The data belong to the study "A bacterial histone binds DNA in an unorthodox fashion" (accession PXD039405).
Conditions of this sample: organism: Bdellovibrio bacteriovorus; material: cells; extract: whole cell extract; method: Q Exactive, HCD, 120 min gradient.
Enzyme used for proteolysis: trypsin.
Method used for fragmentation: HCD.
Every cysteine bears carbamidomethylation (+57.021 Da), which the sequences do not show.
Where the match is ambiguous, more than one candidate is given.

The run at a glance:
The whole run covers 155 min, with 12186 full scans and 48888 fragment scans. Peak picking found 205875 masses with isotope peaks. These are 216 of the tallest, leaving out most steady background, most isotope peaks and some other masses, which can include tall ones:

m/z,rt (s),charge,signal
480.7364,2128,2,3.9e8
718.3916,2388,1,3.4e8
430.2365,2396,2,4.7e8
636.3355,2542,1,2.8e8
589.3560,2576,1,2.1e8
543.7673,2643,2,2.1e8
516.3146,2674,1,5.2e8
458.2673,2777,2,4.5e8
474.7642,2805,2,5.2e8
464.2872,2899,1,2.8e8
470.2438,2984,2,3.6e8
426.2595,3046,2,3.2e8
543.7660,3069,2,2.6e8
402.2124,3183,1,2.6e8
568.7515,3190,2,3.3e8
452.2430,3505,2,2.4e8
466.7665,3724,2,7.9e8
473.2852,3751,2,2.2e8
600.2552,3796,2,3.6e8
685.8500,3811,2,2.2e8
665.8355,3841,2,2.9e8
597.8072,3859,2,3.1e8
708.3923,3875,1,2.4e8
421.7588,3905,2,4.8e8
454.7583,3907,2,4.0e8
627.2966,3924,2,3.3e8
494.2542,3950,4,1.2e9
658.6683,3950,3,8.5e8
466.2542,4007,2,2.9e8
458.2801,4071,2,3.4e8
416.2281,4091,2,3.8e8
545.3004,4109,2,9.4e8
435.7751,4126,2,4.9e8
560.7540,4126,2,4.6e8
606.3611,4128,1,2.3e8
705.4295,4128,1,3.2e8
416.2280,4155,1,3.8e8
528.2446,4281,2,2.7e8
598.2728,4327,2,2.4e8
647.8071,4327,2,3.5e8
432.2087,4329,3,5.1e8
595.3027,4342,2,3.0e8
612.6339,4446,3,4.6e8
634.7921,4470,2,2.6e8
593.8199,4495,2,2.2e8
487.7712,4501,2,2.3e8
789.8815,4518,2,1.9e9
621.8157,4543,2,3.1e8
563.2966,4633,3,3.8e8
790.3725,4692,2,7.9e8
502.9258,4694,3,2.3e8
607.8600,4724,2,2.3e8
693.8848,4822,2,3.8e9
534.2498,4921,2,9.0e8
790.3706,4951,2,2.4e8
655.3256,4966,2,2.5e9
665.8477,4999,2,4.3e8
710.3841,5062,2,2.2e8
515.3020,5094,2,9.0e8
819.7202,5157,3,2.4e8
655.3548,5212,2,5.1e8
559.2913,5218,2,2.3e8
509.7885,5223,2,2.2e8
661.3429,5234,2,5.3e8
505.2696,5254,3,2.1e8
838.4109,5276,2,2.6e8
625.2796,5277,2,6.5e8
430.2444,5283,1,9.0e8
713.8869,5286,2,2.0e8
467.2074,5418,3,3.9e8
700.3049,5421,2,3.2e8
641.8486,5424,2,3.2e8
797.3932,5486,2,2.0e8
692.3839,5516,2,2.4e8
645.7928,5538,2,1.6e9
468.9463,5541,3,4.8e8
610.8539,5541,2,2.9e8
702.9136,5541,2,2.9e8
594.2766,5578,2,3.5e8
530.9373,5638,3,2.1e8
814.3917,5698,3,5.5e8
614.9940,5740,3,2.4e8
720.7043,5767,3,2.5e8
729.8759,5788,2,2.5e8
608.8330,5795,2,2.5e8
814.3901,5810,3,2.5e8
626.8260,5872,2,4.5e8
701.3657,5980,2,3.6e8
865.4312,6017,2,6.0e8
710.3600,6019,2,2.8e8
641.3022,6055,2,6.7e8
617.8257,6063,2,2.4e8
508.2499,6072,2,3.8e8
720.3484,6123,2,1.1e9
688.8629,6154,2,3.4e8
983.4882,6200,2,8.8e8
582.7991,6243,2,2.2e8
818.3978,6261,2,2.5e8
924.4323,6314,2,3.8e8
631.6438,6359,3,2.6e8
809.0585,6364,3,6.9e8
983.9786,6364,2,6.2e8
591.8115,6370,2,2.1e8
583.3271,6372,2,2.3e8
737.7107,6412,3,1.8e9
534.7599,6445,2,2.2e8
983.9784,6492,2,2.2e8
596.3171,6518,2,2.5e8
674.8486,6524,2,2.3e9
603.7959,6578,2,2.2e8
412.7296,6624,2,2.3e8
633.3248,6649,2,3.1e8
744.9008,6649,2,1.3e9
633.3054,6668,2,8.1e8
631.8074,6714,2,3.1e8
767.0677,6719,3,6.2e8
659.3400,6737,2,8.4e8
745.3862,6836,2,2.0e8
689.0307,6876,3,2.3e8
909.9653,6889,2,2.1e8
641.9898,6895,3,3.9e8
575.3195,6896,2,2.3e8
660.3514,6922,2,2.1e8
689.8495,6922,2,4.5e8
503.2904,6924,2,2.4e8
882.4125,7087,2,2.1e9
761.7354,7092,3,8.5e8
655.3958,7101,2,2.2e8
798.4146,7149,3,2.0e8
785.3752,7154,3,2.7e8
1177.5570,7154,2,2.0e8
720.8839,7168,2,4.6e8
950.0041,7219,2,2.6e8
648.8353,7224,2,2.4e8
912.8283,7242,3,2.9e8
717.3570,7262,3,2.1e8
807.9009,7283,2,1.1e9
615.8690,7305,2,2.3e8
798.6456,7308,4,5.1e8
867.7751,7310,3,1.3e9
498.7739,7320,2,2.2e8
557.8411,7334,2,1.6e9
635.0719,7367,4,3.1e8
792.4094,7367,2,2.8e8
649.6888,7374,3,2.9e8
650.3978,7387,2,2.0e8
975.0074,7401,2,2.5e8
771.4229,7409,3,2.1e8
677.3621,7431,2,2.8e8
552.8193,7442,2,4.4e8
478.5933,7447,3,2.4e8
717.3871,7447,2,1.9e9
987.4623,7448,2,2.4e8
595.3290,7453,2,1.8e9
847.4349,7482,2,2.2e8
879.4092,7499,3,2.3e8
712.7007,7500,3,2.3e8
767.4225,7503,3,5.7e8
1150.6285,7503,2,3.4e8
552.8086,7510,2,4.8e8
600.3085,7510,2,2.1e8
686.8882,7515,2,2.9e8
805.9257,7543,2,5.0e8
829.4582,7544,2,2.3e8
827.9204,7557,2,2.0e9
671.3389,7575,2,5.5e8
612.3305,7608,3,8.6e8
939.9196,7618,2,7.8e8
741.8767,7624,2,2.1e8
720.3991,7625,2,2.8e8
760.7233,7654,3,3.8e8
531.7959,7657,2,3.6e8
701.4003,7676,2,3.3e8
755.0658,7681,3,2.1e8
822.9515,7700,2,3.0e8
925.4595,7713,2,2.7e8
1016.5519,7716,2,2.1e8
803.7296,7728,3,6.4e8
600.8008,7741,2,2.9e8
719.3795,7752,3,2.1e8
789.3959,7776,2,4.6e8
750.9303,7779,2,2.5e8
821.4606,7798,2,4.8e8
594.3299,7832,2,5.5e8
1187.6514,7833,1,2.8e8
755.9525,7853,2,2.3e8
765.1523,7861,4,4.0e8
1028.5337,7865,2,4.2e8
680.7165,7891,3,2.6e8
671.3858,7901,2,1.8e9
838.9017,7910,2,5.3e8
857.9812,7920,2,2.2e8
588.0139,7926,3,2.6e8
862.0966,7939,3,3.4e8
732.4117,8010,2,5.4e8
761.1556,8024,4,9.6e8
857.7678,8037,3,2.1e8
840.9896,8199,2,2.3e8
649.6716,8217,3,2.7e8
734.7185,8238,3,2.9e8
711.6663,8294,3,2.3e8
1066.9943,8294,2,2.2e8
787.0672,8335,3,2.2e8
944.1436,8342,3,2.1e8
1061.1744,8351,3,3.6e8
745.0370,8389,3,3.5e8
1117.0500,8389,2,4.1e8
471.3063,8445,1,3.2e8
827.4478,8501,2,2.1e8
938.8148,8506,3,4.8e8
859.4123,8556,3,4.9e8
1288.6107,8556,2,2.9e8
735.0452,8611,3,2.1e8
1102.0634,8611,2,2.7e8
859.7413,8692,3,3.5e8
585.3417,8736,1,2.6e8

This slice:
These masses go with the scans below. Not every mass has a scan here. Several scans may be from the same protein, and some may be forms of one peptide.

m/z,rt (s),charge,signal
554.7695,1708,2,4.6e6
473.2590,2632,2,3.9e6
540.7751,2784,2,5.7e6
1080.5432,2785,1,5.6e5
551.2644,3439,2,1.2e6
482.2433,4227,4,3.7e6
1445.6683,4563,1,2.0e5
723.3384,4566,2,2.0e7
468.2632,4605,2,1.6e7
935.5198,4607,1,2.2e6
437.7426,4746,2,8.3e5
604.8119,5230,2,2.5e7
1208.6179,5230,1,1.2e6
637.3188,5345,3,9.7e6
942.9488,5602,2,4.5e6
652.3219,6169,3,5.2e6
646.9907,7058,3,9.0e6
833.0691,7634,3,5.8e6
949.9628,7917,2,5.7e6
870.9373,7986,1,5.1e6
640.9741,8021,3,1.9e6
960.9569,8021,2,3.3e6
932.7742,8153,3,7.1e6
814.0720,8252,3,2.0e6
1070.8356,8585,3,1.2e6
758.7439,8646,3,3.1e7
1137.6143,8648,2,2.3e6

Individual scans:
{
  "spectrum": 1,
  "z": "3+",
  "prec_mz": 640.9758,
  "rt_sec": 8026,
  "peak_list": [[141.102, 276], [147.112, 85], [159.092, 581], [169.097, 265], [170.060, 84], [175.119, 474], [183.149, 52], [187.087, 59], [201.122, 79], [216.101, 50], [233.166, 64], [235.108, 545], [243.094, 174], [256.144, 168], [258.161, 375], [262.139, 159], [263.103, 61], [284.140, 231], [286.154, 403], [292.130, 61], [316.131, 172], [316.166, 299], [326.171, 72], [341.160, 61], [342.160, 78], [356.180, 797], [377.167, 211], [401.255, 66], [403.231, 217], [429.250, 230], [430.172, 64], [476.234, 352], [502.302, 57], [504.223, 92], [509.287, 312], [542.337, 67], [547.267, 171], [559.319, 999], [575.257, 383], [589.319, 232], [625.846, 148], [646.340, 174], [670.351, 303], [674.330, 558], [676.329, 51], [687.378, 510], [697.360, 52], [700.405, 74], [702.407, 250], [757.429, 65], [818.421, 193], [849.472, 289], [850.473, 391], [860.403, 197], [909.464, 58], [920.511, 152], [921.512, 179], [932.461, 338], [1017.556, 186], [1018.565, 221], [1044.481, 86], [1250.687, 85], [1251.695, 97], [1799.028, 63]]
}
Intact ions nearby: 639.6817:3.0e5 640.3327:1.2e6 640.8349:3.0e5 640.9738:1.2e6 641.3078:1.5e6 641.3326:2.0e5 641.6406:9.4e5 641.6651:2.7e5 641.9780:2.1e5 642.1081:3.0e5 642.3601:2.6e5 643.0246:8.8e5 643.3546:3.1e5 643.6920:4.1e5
Suggested sequence: PWGYAVWENMQGVLDR (prob. 99%)
Annotation: 175.119 y1+ +R, 403.231 y3+ +LD, 502.302 y4+ +V, 559.319 y5+ +G, 687.378 y6+ +Q, 818.421 y7+ +M, 932.461 y8+ +N, 284.140 b2+ +PW, 341.160 b3+ +G, 504.223 b4+ +Y, 575.257 b5+ +A, 674.330 b6+ +V, 860.403 b7+ +W, 670.351 y6-NH3+, 1044.481 y9-NH3+, 256.144 a2+, 547.267 a5+, 292.130 internal-GYA, 430.172 internal-WEN, 159.092 Imm-W

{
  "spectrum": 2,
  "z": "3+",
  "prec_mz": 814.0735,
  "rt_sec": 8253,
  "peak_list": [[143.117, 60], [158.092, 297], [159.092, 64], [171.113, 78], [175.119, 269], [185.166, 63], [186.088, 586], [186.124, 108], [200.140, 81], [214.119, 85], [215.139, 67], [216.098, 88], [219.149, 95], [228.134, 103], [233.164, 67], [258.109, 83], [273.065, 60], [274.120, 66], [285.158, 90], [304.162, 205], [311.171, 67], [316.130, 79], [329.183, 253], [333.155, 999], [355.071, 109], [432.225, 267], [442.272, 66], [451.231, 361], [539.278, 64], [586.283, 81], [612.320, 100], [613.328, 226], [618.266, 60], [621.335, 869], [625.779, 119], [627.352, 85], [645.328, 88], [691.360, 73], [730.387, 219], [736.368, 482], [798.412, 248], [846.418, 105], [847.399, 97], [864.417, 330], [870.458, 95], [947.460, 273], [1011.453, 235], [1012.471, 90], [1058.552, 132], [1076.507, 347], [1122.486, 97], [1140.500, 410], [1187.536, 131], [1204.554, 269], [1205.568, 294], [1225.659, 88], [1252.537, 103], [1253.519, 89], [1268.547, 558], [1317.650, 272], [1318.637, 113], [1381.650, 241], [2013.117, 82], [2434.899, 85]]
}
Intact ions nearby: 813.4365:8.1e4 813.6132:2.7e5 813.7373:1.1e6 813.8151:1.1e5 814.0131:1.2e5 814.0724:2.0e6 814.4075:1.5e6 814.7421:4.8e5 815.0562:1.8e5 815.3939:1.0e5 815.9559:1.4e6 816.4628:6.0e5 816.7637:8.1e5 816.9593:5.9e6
Suggested sequence: NAFVANITNLLQEM(ox)QDGLFER picked at isotope +1 (prob. 99%)
Annotation: 175.119 y1+ +R, 304.162 y2+ +E, 451.231 y3+ +F, 621.335 y5+ +GL, 311.171 y5++, 736.368 y6+ +D, 864.417 y7+ +Q, 1011.453 y8+ +M(ox), 1140.500 y9+ +E, 1268.547 y10+ +Q, 1381.650 y11+ +L, 186.088 b2+ +NA, 333.155 b3+ +F, 432.225 b4+ +V, 730.387 b7+ +ANI, 1058.552 b10+ +TNL, 846.418 y7-H2O+, 847.399 y7-NH3+, 947.460 y8-CH4SO+, 1076.507 y9-CH4SO+, 1122.486 y9-H2O+, 1204.554 y10-CH4SO+, 625.779 y10-H2O++, 1317.650 y11-CH4SO+, 316.130 b3-NH3+, 158.092 a2+, 143.117 internal-VA-CO, 171.113 internal-VA, 200.140 internal-NI-CO, 215.139 internal-IT, 216.098 internal-TN, 228.134 internal-NI, 258.109 internal-QE, 285.158 internal-VAN, 329.183 internal-NIT

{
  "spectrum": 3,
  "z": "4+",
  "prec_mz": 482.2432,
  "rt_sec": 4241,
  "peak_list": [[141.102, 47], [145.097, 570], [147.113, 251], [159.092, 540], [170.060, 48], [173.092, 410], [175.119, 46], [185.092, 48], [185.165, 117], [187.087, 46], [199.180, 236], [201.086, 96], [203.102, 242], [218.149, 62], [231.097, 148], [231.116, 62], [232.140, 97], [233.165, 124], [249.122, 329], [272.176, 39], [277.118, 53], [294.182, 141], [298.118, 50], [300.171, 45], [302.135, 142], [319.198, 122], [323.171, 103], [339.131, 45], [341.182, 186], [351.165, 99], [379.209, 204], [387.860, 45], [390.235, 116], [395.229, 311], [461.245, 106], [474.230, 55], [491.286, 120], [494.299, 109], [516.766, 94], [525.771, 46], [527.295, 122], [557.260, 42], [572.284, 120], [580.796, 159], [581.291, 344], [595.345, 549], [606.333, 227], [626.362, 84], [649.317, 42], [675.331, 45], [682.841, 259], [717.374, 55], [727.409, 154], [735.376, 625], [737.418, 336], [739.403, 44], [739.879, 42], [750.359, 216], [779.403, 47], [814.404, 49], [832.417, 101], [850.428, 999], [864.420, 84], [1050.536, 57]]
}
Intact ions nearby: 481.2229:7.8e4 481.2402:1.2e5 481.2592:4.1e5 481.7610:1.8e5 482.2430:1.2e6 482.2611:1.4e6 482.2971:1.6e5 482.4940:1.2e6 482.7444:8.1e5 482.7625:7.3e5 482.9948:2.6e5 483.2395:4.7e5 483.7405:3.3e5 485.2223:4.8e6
Suggested sequence: TAEFLWQEGHTVHATAK (prob. 99%)
Annotation: 147.113 y1+ +K, 218.149 y2+ +A, 319.198 y3+ +T, 390.235 y4+ +A, 527.295 y5+ +H, 626.362 y6+ +V, 727.409 y7+ +T, 461.245 y9++ +GH, 1050.536 y10+ +E, 525.771 y10++, 682.841 y12++ +WQ, 173.092 b2+ +TA, 302.135 b3+ +E, 516.766 y10-H2O++, 580.796 y11-H2O++, 581.291 y11-NH3++, 145.097 a2+, 159.092 Imm-W

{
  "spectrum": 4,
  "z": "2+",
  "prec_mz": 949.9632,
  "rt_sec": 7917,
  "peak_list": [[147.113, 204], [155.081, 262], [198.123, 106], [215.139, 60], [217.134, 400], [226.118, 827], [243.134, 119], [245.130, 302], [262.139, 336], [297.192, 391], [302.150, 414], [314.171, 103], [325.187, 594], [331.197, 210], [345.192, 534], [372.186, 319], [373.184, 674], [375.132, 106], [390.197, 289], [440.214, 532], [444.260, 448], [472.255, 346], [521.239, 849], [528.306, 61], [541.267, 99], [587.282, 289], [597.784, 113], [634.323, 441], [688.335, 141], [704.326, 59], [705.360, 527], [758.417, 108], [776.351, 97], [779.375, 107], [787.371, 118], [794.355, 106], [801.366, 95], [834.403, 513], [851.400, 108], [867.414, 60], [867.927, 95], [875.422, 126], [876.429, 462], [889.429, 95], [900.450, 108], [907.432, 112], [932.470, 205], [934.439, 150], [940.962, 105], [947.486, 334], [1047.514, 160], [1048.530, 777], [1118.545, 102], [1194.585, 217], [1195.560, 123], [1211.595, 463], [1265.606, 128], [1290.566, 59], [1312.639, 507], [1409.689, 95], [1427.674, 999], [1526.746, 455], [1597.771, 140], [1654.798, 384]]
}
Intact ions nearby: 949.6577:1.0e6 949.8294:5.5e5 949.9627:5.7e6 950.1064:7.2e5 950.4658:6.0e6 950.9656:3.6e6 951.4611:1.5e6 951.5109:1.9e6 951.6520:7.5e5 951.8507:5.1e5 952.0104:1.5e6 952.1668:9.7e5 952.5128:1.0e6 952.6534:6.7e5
Suggested sequence: FPGAVDTYTIEALMQDK (prob. 99%)
Annotation: 147.113 y1+ +K, 262.139 y2+ +D, 390.197 y3+ +Q, 521.239 y4+ +M, 634.323 y5+ +L, 705.360 y6+ +A, 834.403 y7+ +E, 947.486 y8+ +I, 1048.530 y9+ +T, 1211.595 y10+ +Y, 1312.639 y11+ +T, 1427.674 y12+ +D, 1526.746 y13+ +V, 1597.771 y14+ +A, 1654.798 y15+ +G, 876.429 y16++ +P, 245.130 b2+ +FP, 302.150 b3+ +G, 373.184 b4+ +A, 472.255 b5+ +V, 587.282 b6+ +D, 688.335 b7+ +T, 851.400 b8+ +Y, 1265.606 b12+, 372.186 y3-H2O+, 597.784 y10-NH3++, 934.439 b9-H2O+, 1047.514 b10-H2O+, 217.134 a2+, 345.192 a4+, 444.260 a5+, 940.962 prec-H2O++, 155.081 internal-PG, 215.139 internal-TI, 226.118 internal-PGA, 243.134 internal-IE, 314.171 internal-IEA, 325.187 internal-PGAV, 375.132 internal-MQD, 440.214 internal-PGAVD

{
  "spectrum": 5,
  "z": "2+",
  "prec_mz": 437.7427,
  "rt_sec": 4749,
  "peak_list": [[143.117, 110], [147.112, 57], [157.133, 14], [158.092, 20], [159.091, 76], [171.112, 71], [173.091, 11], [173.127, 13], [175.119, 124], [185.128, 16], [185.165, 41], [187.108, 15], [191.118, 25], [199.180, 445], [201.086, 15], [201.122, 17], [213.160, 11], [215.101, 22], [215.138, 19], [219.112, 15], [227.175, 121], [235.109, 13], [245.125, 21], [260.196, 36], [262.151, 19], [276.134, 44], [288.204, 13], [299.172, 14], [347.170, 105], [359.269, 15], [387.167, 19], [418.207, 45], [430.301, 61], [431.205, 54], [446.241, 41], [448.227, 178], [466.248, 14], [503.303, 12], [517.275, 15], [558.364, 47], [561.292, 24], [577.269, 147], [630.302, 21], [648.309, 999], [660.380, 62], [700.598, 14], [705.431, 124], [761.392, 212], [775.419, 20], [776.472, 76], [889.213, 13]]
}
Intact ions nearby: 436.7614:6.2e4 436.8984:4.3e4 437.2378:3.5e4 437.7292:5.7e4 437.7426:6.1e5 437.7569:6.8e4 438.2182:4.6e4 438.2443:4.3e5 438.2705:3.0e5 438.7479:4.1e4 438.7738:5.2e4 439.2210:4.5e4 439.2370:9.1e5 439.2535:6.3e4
Suggested sequence: LLAEWSR (prob. 99%)
Annotation: 175.119 y1+ +R, 262.151 y2+ +S, 448.227 y3+ +W, 577.269 y4+ +E, 648.309 y5+ +A, 761.392 y6+ +L, 227.175 b2+ +LL, 158.092 y1-NH3+, 245.125 y2-NH3+, 431.205 y3-NH3+, 630.302 y5-H2O+, 199.180 a2+, 157.133 internal-LA-CO, 173.091 internal-AE-CO, 185.128 internal-LA, 201.086 internal-AE, 387.167 internal-AEW, 159.091 Imm-W

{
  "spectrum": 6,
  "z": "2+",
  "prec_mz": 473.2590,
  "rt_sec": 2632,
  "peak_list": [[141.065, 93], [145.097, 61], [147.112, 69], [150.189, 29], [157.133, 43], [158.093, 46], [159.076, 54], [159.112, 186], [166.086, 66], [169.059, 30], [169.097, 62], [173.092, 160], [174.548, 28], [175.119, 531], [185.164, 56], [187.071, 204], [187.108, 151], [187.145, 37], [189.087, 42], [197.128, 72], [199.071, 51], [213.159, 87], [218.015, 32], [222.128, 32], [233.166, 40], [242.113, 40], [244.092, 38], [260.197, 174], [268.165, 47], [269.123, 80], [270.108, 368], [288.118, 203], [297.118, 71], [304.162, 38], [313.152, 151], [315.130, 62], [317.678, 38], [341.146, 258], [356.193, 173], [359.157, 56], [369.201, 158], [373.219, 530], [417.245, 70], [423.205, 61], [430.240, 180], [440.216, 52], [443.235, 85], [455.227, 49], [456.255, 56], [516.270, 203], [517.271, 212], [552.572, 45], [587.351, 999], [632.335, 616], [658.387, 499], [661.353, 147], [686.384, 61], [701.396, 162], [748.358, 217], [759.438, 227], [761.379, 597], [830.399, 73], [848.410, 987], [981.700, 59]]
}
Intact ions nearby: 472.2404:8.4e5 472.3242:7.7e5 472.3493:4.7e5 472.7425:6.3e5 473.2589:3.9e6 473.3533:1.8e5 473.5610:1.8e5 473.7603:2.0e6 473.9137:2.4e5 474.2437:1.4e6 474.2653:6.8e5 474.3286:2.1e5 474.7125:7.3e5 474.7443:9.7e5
Suggested sequence: ADTAITPTR (prob. 90%)
Annotation: 175.119 y1+ +R, 373.219 y3+ +PT, 587.351 y5+ +IT, 658.387 y6+ +A, 759.438 y7+ +T, 187.071 b2+ +AD, 288.118 b3+ +T, 359.157 b4+ +A, 158.093 y1-NH3+, 356.193 y3-NH3+, 456.255 y4-H2O+, 169.059 b2-H2O+, 270.108 b3-H2O+, 341.146 b4-H2O+, 159.076 a2+, 145.097 internal-TA-CO, 173.092 internal-TA

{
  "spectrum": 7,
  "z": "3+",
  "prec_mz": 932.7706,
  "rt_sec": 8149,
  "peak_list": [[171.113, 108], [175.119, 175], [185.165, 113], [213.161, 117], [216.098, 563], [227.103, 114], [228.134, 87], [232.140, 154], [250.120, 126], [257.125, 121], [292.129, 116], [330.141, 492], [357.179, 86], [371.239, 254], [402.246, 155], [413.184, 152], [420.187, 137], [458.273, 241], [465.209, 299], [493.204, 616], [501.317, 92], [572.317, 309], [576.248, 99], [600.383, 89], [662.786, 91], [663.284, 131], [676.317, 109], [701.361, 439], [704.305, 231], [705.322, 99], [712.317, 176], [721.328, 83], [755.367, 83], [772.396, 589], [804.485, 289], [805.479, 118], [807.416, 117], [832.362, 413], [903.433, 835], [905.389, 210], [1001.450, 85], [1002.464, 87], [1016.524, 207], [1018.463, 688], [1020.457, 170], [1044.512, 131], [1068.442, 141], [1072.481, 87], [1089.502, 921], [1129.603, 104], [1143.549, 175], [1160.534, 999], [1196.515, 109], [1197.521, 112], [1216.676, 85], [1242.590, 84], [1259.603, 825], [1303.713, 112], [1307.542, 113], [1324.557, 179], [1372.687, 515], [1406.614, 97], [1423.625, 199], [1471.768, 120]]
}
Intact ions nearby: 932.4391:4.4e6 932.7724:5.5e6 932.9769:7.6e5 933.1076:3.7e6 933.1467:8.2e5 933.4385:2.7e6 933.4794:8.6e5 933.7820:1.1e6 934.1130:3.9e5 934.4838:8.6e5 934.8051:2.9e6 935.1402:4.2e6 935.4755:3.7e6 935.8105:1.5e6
Suggested sequence: SQNYPEWYQQVIVAADMAENSPVR picked at isotope +1 (prob. 90%)
Annotation: 175.119 y1+ +R, 371.239 y3+ +PV, 458.273 y4+ +S, 572.317 y5+ +N, 701.361 y6+ +E, 772.396 y7+ +A, 903.433 y8+ +M, 1018.463 y9+ +D, 1089.502 y10+ +A, 1160.534 y11+ +A, 1259.603 y12+ +V, 1372.687 y13+ +I, 1471.768 y14+ +V, 216.098 b2+ +SQ, 330.141 b3+ +N, 493.204 b4+ +Y, 905.389 b7+ +PEW, 1068.442 b8+ +Y, 1196.515 b9+ +Q, 1324.557 b10+ +Q, 1423.625 b11+ +V, 755.367 y7-NH3+, 1072.481 y10-NH3+, 1242.590 y12-NH3+, 1143.549 y20-NH3++, 1307.542 b10-NH3+, 1406.614 b11-NH3+, 465.209 a4+, 171.113 internal-VA, 185.165 internal-VI-CO, 213.161 internal-VI, 227.103 internal-PE, 228.134 internal-QV, 257.125 internal-QQ, 292.129 internal-YQ, 357.179 internal-VAAD, 413.184 internal-PEW, 420.187 internal-YQQ, 576.248 internal-YPEW, 704.305 internal-PEWYQ, 832.362 internal-PEWYQQ, 1197.521 b9+ iso1

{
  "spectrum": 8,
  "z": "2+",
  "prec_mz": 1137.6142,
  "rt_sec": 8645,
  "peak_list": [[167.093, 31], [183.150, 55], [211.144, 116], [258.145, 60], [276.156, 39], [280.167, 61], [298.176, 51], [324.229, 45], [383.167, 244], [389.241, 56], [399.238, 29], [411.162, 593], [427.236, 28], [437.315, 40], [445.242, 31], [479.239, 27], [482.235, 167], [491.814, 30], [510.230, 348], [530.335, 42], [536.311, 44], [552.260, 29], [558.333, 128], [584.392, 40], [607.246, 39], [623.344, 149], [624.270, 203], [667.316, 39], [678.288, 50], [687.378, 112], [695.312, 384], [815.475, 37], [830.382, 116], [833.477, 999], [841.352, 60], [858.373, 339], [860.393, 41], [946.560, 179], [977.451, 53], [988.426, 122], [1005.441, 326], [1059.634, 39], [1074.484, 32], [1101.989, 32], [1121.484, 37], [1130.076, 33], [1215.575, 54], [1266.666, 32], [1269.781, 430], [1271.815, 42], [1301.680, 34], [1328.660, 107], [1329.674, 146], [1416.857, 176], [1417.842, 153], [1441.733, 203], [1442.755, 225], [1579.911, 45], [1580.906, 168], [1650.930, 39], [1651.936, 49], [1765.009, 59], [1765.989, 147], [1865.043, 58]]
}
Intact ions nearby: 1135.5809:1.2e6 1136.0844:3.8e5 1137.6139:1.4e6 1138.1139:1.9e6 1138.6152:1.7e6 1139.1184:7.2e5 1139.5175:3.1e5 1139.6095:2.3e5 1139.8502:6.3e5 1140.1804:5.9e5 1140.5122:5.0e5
Suggested sequence: DTGHVNAYFPLLIPLSFLEK (prob. 99%)
Annotation: 276.156 y2+ +EK, 389.241 y3+ +L, 536.311 y4+ +F, 623.344 y5+ +S, 833.477 y7+ +PL, 946.560 y8+ +I, 1059.634 y9+ +L, 1269.781 y11+ +PL, 1416.857 y12+ +F, 1579.911 y13+ +Y, 1650.930 y14+ +A, 1765.009 y15+ +N, 411.162 b4+, 510.230 b5+ +V, 624.270 b6+ +N, 695.312 b7+ +A, 858.373 b8+ +Y, 1005.441 b9+ +F, 1215.575 b11+ +PL, 1328.660 b12+ +L, 1441.733 b13+ +I, 258.145 y2-H2O+, 815.475 y7-H2O+, 607.246 b6-NH3+, 678.288 b7-NH3+, 841.352 b8-NH3+, 988.426 b9-NH3+, 383.167 a4+, 482.235 a5+, 667.316 a7+, 830.382 a8+, 977.451 a9+, 183.150 internal-PL-CO, 211.144 internal-PL, 280.167 internal-PLS-H2O, 298.176 internal-PLS, 324.229 internal-PLL, 437.315 internal-PLLI, 445.242 internal-PLSF, 1329.674 b12+ iso1, 1651.936 y14+ iso1

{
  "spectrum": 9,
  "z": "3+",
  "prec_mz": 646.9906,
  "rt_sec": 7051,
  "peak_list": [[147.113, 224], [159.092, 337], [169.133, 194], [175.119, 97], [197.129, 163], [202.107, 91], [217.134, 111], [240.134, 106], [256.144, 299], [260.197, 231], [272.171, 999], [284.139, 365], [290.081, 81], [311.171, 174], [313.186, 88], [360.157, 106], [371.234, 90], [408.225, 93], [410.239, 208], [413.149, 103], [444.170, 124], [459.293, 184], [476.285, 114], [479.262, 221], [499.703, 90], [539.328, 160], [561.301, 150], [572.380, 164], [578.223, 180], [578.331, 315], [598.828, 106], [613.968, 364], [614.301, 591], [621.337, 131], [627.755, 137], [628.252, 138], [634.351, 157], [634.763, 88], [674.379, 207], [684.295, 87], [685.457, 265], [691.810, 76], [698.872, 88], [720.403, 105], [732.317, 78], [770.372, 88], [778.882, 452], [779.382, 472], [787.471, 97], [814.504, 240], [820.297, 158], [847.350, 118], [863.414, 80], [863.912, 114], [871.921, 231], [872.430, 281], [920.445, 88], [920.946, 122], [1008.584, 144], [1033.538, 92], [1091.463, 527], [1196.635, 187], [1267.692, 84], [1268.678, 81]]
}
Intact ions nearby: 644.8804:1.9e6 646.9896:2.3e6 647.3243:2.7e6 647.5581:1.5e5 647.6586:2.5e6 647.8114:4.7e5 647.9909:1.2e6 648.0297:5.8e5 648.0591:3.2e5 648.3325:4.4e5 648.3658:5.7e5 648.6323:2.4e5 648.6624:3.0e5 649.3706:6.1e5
Suggested sequence: VPWCEAGMGHELLAQLK (prob. 99%)
Annotation: 147.113 y1+ +K, 260.197 y2+ +L, 459.293 y4+ +AQ, 572.380 y5+ +L, 685.457 y6+ +L, 814.504 y7+ +E, 476.285 y8++ +H, 1008.584 y9+ +G, 1196.635 y11+ +GM, 598.828 y11++, 1267.692 y12+ +A, 634.351 y12++, 698.872 y13++ +E, 778.882 y14++ +C, 871.921 y15++ +W, 920.445 y16++ +P, 613.968 y16+++, 197.129 b2+ +VP, 627.755 b11++, 684.295 b12++ +L, 770.372 y14-NH3++, 863.414 y15-NH3++, 169.133 a2+, 313.186 internal-LAQ, 444.170 internal-PWC, 159.092 Imm-W, 614.301 y16+++ iso1, 628.252 b11++ iso1, 779.382 y14++ iso1, 863.912 y15-NH3++ iso1, 872.430 y15++ iso1, 920.946 y16++ iso1

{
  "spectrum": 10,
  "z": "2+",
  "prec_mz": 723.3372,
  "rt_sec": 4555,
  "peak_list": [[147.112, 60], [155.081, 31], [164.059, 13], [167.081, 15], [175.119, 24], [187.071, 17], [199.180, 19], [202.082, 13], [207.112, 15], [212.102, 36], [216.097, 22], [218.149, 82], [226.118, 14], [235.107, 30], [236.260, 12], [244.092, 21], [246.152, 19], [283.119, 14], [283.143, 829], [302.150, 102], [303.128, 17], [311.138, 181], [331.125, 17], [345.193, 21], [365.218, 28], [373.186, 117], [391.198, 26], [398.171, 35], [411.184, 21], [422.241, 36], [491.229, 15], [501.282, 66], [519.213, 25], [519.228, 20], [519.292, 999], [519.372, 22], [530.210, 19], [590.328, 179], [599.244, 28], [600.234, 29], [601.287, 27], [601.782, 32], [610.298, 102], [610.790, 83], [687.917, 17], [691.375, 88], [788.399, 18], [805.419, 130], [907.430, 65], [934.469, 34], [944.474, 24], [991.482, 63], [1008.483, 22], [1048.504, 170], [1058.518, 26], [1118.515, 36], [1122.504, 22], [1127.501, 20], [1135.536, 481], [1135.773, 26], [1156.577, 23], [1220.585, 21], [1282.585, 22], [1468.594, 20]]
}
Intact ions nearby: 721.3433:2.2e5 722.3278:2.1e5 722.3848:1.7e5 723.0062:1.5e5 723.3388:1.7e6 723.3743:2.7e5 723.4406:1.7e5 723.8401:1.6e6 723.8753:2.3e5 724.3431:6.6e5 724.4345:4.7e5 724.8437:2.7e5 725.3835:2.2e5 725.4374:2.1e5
Suggested sequence: YFSGGENTAPGFAK (prob. 99%)
Annotation: 147.112 y1+ +K, 218.149 y2+ +A, 365.218 y3+ +F, 422.241 y4+ +G, 519.292 y5+ +P, 590.328 y6+ +A, 691.375 y7+ +T, 805.419 y8+ +N, 934.469 y9+ +E, 991.482 y10+ +G, 1048.504 y11+ +G, 1135.536 y12+ +S, 311.138 b2+ +YF, 398.171 b3+ +S, 788.399 y8-NH3+, 1118.515 y12-NH3+, 283.143 a2+, 155.081 internal-PG, 187.071 internal-GE, 202.082 internal-SGG, 207.112 internal-FS-CO, 216.097 internal-NT, 226.118 internal-APG, 235.107 internal-FS, 244.092 internal-EN, 302.150 internal-PGF, 331.125 internal-SGGE, 373.186 internal-APGF

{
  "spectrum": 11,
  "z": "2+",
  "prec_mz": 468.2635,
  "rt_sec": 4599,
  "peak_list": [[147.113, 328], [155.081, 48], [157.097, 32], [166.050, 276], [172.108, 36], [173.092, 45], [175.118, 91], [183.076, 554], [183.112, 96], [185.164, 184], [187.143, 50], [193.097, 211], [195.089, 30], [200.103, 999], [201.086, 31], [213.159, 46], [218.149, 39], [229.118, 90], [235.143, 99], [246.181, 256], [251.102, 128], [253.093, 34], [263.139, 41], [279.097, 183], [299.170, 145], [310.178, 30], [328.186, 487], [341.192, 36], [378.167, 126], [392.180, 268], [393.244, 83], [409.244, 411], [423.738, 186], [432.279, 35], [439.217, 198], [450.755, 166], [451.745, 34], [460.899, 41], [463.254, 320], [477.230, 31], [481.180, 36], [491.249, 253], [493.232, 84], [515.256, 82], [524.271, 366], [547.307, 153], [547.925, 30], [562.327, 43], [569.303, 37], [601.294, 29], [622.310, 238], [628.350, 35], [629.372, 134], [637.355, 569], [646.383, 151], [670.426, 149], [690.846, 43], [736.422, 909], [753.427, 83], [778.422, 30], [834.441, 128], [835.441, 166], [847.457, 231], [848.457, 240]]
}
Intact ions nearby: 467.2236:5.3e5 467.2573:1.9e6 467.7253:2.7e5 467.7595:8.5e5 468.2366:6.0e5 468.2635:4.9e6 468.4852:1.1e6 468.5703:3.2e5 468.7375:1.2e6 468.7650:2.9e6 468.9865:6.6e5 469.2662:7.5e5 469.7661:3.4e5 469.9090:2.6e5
Suggested sequence: AQVLDYVK (prob. 99%)
Annotation: 147.113 y1+ +K, 246.181 y2+ +V, 409.244 y3+ +Y, 524.271 y4+ +D, 637.355 y5+ +L, 736.422 y6+ +V, 200.103 b2+ +AQ, 299.170 b3+ +V, 310.178 y5-H2O++, 847.457 y7-NH3+, 423.738 y7-H2O++, 183.076 b2-NH3+, 172.108 a2+, 185.164 internal-VL-CO, 213.159 internal-VL, 229.118 internal-LD, 235.143 internal-YV-CO, 251.102 internal-DY-CO, 263.139 internal-YV, 279.097 internal-DY, 328.186 internal-VLD, 378.167 internal-DYV, 392.180 internal-LDY, 491.249 internal-VLDY, 848.457 y7-NH3+ iso1

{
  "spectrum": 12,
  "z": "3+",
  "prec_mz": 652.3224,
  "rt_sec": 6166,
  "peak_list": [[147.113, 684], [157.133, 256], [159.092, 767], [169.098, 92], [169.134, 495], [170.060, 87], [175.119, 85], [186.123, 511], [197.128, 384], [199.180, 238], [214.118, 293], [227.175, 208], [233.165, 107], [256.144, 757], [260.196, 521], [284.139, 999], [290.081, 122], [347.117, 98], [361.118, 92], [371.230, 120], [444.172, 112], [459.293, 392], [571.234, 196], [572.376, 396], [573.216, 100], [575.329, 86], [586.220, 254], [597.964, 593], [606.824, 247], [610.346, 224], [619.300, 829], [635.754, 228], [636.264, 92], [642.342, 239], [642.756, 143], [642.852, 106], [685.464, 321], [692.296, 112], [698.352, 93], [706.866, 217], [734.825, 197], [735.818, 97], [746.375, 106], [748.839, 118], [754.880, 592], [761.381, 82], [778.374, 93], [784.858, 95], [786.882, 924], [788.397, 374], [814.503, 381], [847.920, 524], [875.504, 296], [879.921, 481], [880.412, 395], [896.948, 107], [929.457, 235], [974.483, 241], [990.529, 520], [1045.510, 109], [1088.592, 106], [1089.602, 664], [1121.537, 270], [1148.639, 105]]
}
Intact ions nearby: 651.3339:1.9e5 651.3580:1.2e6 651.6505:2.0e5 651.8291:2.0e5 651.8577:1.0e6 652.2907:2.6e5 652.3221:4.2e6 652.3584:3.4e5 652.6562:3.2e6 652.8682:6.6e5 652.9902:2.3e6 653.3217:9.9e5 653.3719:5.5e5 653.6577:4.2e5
Relative to scan 9, the neutral mass is about 16.00 Da heavier. Recurring here: scan 9's b2+, y1+, y2+, y4+, y5+, y6+ and y7+. Moved by the same mass, divided by the ion's charge: scan 9's b11++ to 635.754, b12++ to 692.296, y11++ to 606.824, y12++ to 642.342, y13++ to 706.866.
Suggested sequence: VPWCEAGM(ox)GHELLAQLK (prob. 99%)
Annotation: 147.113 y1+ +K, 260.196 y2+ +L, 459.293 y4+ +AQ, 572.376 y5+ +L, 685.464 y6+ +L, 814.503 y7+ +E, 606.824 y11++, 642.342 y12++ +A, 706.866 y13++ +E, 786.882 y14++ +C, 879.921 y15++ +W, 619.300 y16+++ +P, 197.128 b2+ +VP, 571.234 b10++, 635.754 b11++ +E, 692.296 b12++ +L, 748.839 b13++ +L, 371.230 y3-NH3+, 1148.639 y11-CH4SO+, 610.346 y12-CH4SO++, 698.352 y13-NH3++, 754.880 y14-CH4SO++, 778.374 y14-NH3++, 847.920 y15-CH4SO++, 169.134 a2+, 361.118 internal-CEA, 444.172 internal-PWC, 573.216 internal-PWCE, 159.092 Imm-W

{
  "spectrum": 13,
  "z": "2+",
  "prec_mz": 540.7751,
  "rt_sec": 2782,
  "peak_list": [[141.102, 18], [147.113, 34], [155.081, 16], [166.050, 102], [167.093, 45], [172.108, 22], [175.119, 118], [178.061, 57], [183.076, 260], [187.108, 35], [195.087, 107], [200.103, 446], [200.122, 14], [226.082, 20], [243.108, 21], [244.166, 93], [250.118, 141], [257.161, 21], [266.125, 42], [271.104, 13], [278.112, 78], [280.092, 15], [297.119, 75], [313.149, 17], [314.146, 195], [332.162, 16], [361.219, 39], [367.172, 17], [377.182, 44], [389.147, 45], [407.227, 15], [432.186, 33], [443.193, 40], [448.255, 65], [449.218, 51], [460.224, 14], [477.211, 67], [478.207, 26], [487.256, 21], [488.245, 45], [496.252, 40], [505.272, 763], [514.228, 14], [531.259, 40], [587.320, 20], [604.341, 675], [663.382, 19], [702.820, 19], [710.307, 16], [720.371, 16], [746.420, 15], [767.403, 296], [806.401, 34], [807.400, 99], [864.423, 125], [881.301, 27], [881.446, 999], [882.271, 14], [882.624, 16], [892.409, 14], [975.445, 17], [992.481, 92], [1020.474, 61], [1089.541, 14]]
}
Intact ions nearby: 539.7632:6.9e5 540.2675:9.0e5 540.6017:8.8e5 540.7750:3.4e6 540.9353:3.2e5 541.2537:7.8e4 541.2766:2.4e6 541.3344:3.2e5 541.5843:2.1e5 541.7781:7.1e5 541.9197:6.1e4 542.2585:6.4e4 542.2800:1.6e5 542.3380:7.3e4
Suggested sequence: AQNYVGSSVR (prob. 99%)
Annotation: 175.119 y1+ +R, 361.219 y3+ +SV, 448.255 y4+ +S, 505.272 y5+ +G, 604.341 y6+ +V, 767.403 y7+ +Y, 881.446 y8+ +N, 200.103 b2+ +AQ, 314.146 b3+ +N, 477.211 b4+ +Y, 257.161 y2-NH3+, 488.245 y5-NH3+, 587.320 y6-NH3+, 864.423 y8-NH3+, 992.481 y9-NH3+, 496.252 y9-H2O++, 183.076 b2-NH3+, 297.119 b3-NH3+, 172.108 a2+, 187.108 internal-SV, 243.108 internal-QN, 250.118 internal-NY-CO, 278.112 internal-NY, 377.182 internal-NYV

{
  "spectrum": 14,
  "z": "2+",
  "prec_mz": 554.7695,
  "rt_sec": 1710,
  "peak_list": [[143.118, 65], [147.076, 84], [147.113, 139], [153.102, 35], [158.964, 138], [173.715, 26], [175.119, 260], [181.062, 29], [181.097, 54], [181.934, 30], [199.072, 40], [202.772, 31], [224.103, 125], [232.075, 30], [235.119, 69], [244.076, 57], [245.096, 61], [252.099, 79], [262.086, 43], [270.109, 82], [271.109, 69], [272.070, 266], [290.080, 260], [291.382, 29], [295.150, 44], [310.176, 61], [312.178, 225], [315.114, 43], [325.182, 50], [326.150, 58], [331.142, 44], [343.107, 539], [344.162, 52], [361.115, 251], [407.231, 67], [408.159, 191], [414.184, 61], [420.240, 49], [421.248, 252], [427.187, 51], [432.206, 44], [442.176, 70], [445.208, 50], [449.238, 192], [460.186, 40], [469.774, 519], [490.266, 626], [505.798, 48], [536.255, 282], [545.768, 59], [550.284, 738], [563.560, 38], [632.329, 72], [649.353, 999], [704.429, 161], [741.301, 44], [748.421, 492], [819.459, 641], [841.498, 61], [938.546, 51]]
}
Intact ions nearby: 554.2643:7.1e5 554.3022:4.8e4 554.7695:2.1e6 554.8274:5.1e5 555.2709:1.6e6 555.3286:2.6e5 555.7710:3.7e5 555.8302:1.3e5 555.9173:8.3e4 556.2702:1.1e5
Suggested sequence: ECAVVTHHR (prob. 99%)
Annotation: 175.119 y1+ +R, 312.178 y2+ +H, 449.238 y3+ +H, 550.284 y4+ +T, 649.353 y5+ +V, 325.182 y5++, 748.421 y6+ +V, 819.459 y7+ +A, 290.080 b2+ +EC, 361.115 b3+ +A, 460.186 b4+ +V, 295.150 y2-NH3+, 432.206 y3-NH3+, 632.329 y5-NH3+, 272.070 b2-H2O+, 343.107 b3-H2O+, 442.176 b4-H2O+, 262.086 a2+, 545.768 prec-H2O++, 232.075 internal-CA, 331.142 internal-CAV

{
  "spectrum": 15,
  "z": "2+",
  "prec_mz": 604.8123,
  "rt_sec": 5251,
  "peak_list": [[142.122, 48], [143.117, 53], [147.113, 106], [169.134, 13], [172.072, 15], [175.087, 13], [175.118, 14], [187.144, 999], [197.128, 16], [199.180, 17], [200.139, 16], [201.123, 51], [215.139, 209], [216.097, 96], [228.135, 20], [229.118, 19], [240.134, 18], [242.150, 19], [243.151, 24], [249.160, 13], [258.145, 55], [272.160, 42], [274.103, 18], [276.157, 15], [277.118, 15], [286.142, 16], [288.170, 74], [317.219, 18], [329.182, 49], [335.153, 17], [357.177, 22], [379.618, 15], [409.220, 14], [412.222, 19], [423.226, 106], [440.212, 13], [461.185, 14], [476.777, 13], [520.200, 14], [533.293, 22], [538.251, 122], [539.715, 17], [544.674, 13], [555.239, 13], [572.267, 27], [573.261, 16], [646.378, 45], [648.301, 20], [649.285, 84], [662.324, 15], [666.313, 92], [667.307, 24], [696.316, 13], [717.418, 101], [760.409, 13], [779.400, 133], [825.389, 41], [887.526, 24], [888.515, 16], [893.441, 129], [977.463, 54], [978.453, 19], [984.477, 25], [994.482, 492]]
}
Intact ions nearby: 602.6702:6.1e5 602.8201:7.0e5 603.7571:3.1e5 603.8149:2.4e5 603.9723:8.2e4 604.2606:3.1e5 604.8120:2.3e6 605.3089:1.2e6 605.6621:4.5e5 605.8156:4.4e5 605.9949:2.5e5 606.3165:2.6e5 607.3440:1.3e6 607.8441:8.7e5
Suggested sequence: TITNLQDFEK (prob. 99%)
Annotation: 147.113 y1+ +K, 276.157 y2+ +E, 423.226 y3+ +F, 538.251 y4+ +D, 666.313 y5+ +Q, 779.400 y6+ +L, 893.441 y7+ +N, 994.482 y8+ +T, 215.139 b2+ +TI, 258.145 y2-H2O+, 648.301 y5-H2O+, 649.285 y5-NH3+, 977.463 y8-NH3+, 197.128 b2-H2O+, 412.222 b4-H2O+, 187.144 a2+, 200.139 internal-NL-CO, 216.097 internal-TN, 228.135 internal-NL, 242.150 internal-LQ, 277.118 internal-FE, 329.182 internal-ITN, 357.177 internal-LQD

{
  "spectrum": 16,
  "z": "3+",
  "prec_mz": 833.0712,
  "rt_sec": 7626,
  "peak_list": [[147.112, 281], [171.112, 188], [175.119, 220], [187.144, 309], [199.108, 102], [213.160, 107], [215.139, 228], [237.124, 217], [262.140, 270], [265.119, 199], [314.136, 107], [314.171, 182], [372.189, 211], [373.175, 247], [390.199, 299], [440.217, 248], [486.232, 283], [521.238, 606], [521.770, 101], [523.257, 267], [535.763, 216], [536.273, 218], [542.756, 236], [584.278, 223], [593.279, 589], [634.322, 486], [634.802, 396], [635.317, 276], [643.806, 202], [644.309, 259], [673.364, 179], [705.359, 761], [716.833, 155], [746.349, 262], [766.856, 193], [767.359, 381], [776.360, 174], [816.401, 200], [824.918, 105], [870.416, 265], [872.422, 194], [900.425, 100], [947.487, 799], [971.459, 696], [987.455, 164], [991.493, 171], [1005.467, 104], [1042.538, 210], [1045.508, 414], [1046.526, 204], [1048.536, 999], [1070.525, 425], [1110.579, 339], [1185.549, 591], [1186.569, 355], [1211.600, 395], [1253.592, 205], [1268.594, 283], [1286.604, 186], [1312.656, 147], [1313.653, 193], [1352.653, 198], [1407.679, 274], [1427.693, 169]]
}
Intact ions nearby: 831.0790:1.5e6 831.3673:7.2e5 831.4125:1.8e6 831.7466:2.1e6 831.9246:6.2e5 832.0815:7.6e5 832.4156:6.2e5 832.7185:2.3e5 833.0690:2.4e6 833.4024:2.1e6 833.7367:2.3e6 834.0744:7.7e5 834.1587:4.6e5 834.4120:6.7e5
Relative to scan 4, this peptide measures about 598.28 Da heavier. Shared peaks include scan 4's y4+, y5+, y6+, y8+, y9+, y10+, y11+ and y12+. Moved by the same mass: scan 4's b3+ to 900.425 (b8+ here), b4+ to 971.459 (b9+ here), b5+ to 1070.525 (b10+ here), b6+ to 1185.549 (b11+ here), b7+ to 1286.604 (b12+ here).
Suggested sequence: TPDERFPGAVDTYTIEALMQDK (prob. 99%)
Annotation: 147.112 y1+ +K, 262.140 y2+ +D, 390.199 y3+ +Q, 521.238 y4+ +M, 634.322 y5+ +L, 705.359 y6+ +A, 947.487 y8+ +IE, 1048.536 y9+ +T, 1211.600 y10+ +Y, 1312.656 y11+ +T, 1427.693 y12+ +D, 199.108 b2+ +TP, 314.136 b3+ +D, 746.349 b6+ +ERF, 900.425 b8+ +PG, 971.459 b9+ +A, 486.232 b9++, 1070.525 b10+ +V, 535.763 b10++, 1185.549 b11+ +D, 593.279 b11++, 1286.604 b12+ +T, 643.806 b12++, 372.189 y3-H2O+, 373.175 y3-NH3+, 816.401 y7-H2O+, 584.278 b11-H2O++, 1268.594 b12-H2O+, 634.802 b12-H2O++, 716.833 b13-NH3++, 766.856 b14-H2O++, 767.359 b14-NH3++, 1045.508 b19-H2O++, 171.112 a2+, 872.422 a8+, 1042.538 a10+, 187.144 internal-TI-CO, 215.139 internal-TI, 237.124 internal-TY-CO, 265.119 internal-TY, 314.171 internal-IEA, 440.217 internal-PGAVD, 644.309 b12++ iso1, 1313.653 y11+ iso1

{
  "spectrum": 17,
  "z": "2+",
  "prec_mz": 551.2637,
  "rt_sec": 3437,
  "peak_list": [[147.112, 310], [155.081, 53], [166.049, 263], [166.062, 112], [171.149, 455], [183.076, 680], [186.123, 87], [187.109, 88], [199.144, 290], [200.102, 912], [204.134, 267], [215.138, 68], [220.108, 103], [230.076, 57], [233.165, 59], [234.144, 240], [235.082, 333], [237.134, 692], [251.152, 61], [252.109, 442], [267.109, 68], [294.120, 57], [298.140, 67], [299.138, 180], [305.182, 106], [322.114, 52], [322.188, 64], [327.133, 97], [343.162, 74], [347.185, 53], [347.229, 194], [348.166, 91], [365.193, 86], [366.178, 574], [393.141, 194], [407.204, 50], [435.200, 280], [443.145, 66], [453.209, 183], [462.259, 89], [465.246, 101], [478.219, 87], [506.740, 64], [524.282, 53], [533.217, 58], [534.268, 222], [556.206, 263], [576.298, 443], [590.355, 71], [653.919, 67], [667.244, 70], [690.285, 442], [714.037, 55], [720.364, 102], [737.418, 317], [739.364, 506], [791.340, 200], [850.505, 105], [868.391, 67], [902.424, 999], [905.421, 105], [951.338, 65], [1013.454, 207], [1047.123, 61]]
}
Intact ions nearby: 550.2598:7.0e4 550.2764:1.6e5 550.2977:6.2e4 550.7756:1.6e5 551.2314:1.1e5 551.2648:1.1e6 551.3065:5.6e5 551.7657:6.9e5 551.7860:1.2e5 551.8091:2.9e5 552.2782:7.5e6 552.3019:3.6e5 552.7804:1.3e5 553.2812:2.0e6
Suggested sequence: AQYYNDLSK (prob. 99%)
Annotation: 147.112 y1+ +K, 234.144 y2+ +S, 347.229 y3+ +L, 462.259 y4+ +D, 576.298 y5+ +N, 739.364 y6+ +Y, 902.424 y7+ +Y, 200.102 b2+ +AQ, 868.391 b7+, 1013.454 y8-NH3+, 506.740 y8-H2O++, 183.076 b2-NH3+, 343.162 internal-NDL, 393.141 internal-YND, 556.206 internal-YYND
Probable co-eluting peptide: NHLFLATTGK [z=2] - 204.134 y2+, 252.109 b2+, 305.182 y3+, 365.193 b3+, 737.418 y7+, 850.505 y8+

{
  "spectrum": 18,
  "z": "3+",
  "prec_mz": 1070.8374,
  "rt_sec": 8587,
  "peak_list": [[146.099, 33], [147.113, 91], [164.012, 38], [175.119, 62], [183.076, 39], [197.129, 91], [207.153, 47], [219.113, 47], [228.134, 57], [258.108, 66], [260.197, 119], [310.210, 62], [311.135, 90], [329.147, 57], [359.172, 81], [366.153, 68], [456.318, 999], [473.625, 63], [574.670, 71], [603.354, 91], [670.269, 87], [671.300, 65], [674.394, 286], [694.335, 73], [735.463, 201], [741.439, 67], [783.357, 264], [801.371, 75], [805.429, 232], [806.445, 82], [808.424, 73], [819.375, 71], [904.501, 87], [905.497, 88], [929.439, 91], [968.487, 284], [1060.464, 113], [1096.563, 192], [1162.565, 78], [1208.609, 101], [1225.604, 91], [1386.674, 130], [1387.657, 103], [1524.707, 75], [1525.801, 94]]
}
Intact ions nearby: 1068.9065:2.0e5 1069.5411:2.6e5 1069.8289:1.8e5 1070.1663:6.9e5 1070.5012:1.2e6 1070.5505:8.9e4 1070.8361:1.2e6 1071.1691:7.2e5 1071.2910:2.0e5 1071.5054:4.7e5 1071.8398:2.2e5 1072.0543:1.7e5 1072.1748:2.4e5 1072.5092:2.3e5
Suggested sequence: EAQEETLQMLNVYSEFAEQYMAM(ox)PVIK picked at isotope +2 (prob. 98%)
Annotation: 147.113 y1+ +K, 260.197 y2+ +I, 456.318 y4+ +PV, 603.354 y5+ +M(ox), 674.394 y6+ +A, 805.429 y7+ +M, 968.487 y8+ +Y, 1096.563 y9+ +Q, 1225.604 y10+ +E, 329.147 b3+ +EAQ, 801.371 b7+, 929.439 b8+ +Q, 1060.464 b9+ +M, 1386.674 b12+ +LNV, 741.439 y7-CH4SO+, 904.501 y8-CH4SO+, 183.076 b2-H2O+, 311.135 b3-H2O+, 670.269 b6-H2O+, 783.357 b7-H2O+, 197.129 internal-PV, 219.113 internal-FA, 228.134 internal-LN, 258.108 internal-QE, 905.497 y8-CH4SO+ iso1

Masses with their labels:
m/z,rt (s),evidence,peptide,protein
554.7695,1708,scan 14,ECAVVTHHR,proS
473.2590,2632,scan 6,ADTAITPTR,proS
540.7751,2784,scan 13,AQNYVGSSVR,proS
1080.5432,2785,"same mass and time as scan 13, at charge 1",AQNYVGSSVR,proS
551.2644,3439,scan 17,AQYYNDLSK,Polysaccharide deacetylase-related protein (Q6MRK5)
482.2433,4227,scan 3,TAEFLWQEGHTVHATAK,proS
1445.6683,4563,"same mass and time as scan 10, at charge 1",YFSGGENTAPGFAK,proS
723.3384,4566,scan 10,YFSGGENTAPGFAK,proS
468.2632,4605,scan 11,AQVLDYVK,proS
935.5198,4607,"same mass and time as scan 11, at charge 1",AQVLDYVK,proS
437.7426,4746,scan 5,LLAEWSR,Polysaccharide deacetylase-related protein (Q6MRK5)
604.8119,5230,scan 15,TITNLQDFEK,proS
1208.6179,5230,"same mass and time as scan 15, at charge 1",TITNLQDFEK,proS
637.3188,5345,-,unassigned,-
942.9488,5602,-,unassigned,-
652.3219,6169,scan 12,VPWCEAGM(ox)GHELLAQLK,proS
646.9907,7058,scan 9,VPWCEAGMGHELLAQLK,proS
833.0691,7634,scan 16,TPDERFPGAVDTYTIEALMQDK,proS
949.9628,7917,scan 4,FPGAVDTYTIEALMQDK,proS
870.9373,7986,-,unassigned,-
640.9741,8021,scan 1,PWGYAVWENMQGVLDR,proS
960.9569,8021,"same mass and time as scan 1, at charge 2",PWGYAVWENMQGVLDR,proS
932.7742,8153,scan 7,SQNYPEWYQQVIVAADMAENSPVR picked at isotope +1,proS
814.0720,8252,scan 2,NAFVANITNLLQEM(ox)QDGLFER picked at isotope +1,proS
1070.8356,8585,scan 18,EAQEETLQMLNVYSEFAEQYMAM(ox)PVIK picked at isotope +2,proS
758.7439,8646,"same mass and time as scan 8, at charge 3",DTGHVNAYFPLLIPLSFLEK,proS
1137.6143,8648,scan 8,DTGHVNAYFPLLIPLSFLEK,proS

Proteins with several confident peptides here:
- Scans 1, 2, 3, 4, 6, 7, 8, 9, 10, 11, 12, 13, 14, 15, 16 and 18: 15 peptides of Proline--tRNA ligase (proS, Q6MIW2). These scans cover residues 2-34, 41-56, 60-79, 90-98, 164-207, 211-232, 314-321, 329-338, 394-414 and 425-465 of its 499 residues.
- Scans 5 and 17: 2 peptides of Polysaccharide deacetylase-related protein (Bd0073, Q6MRK5). These scans cover residues 74-80 and 196-204 of its 300 residues.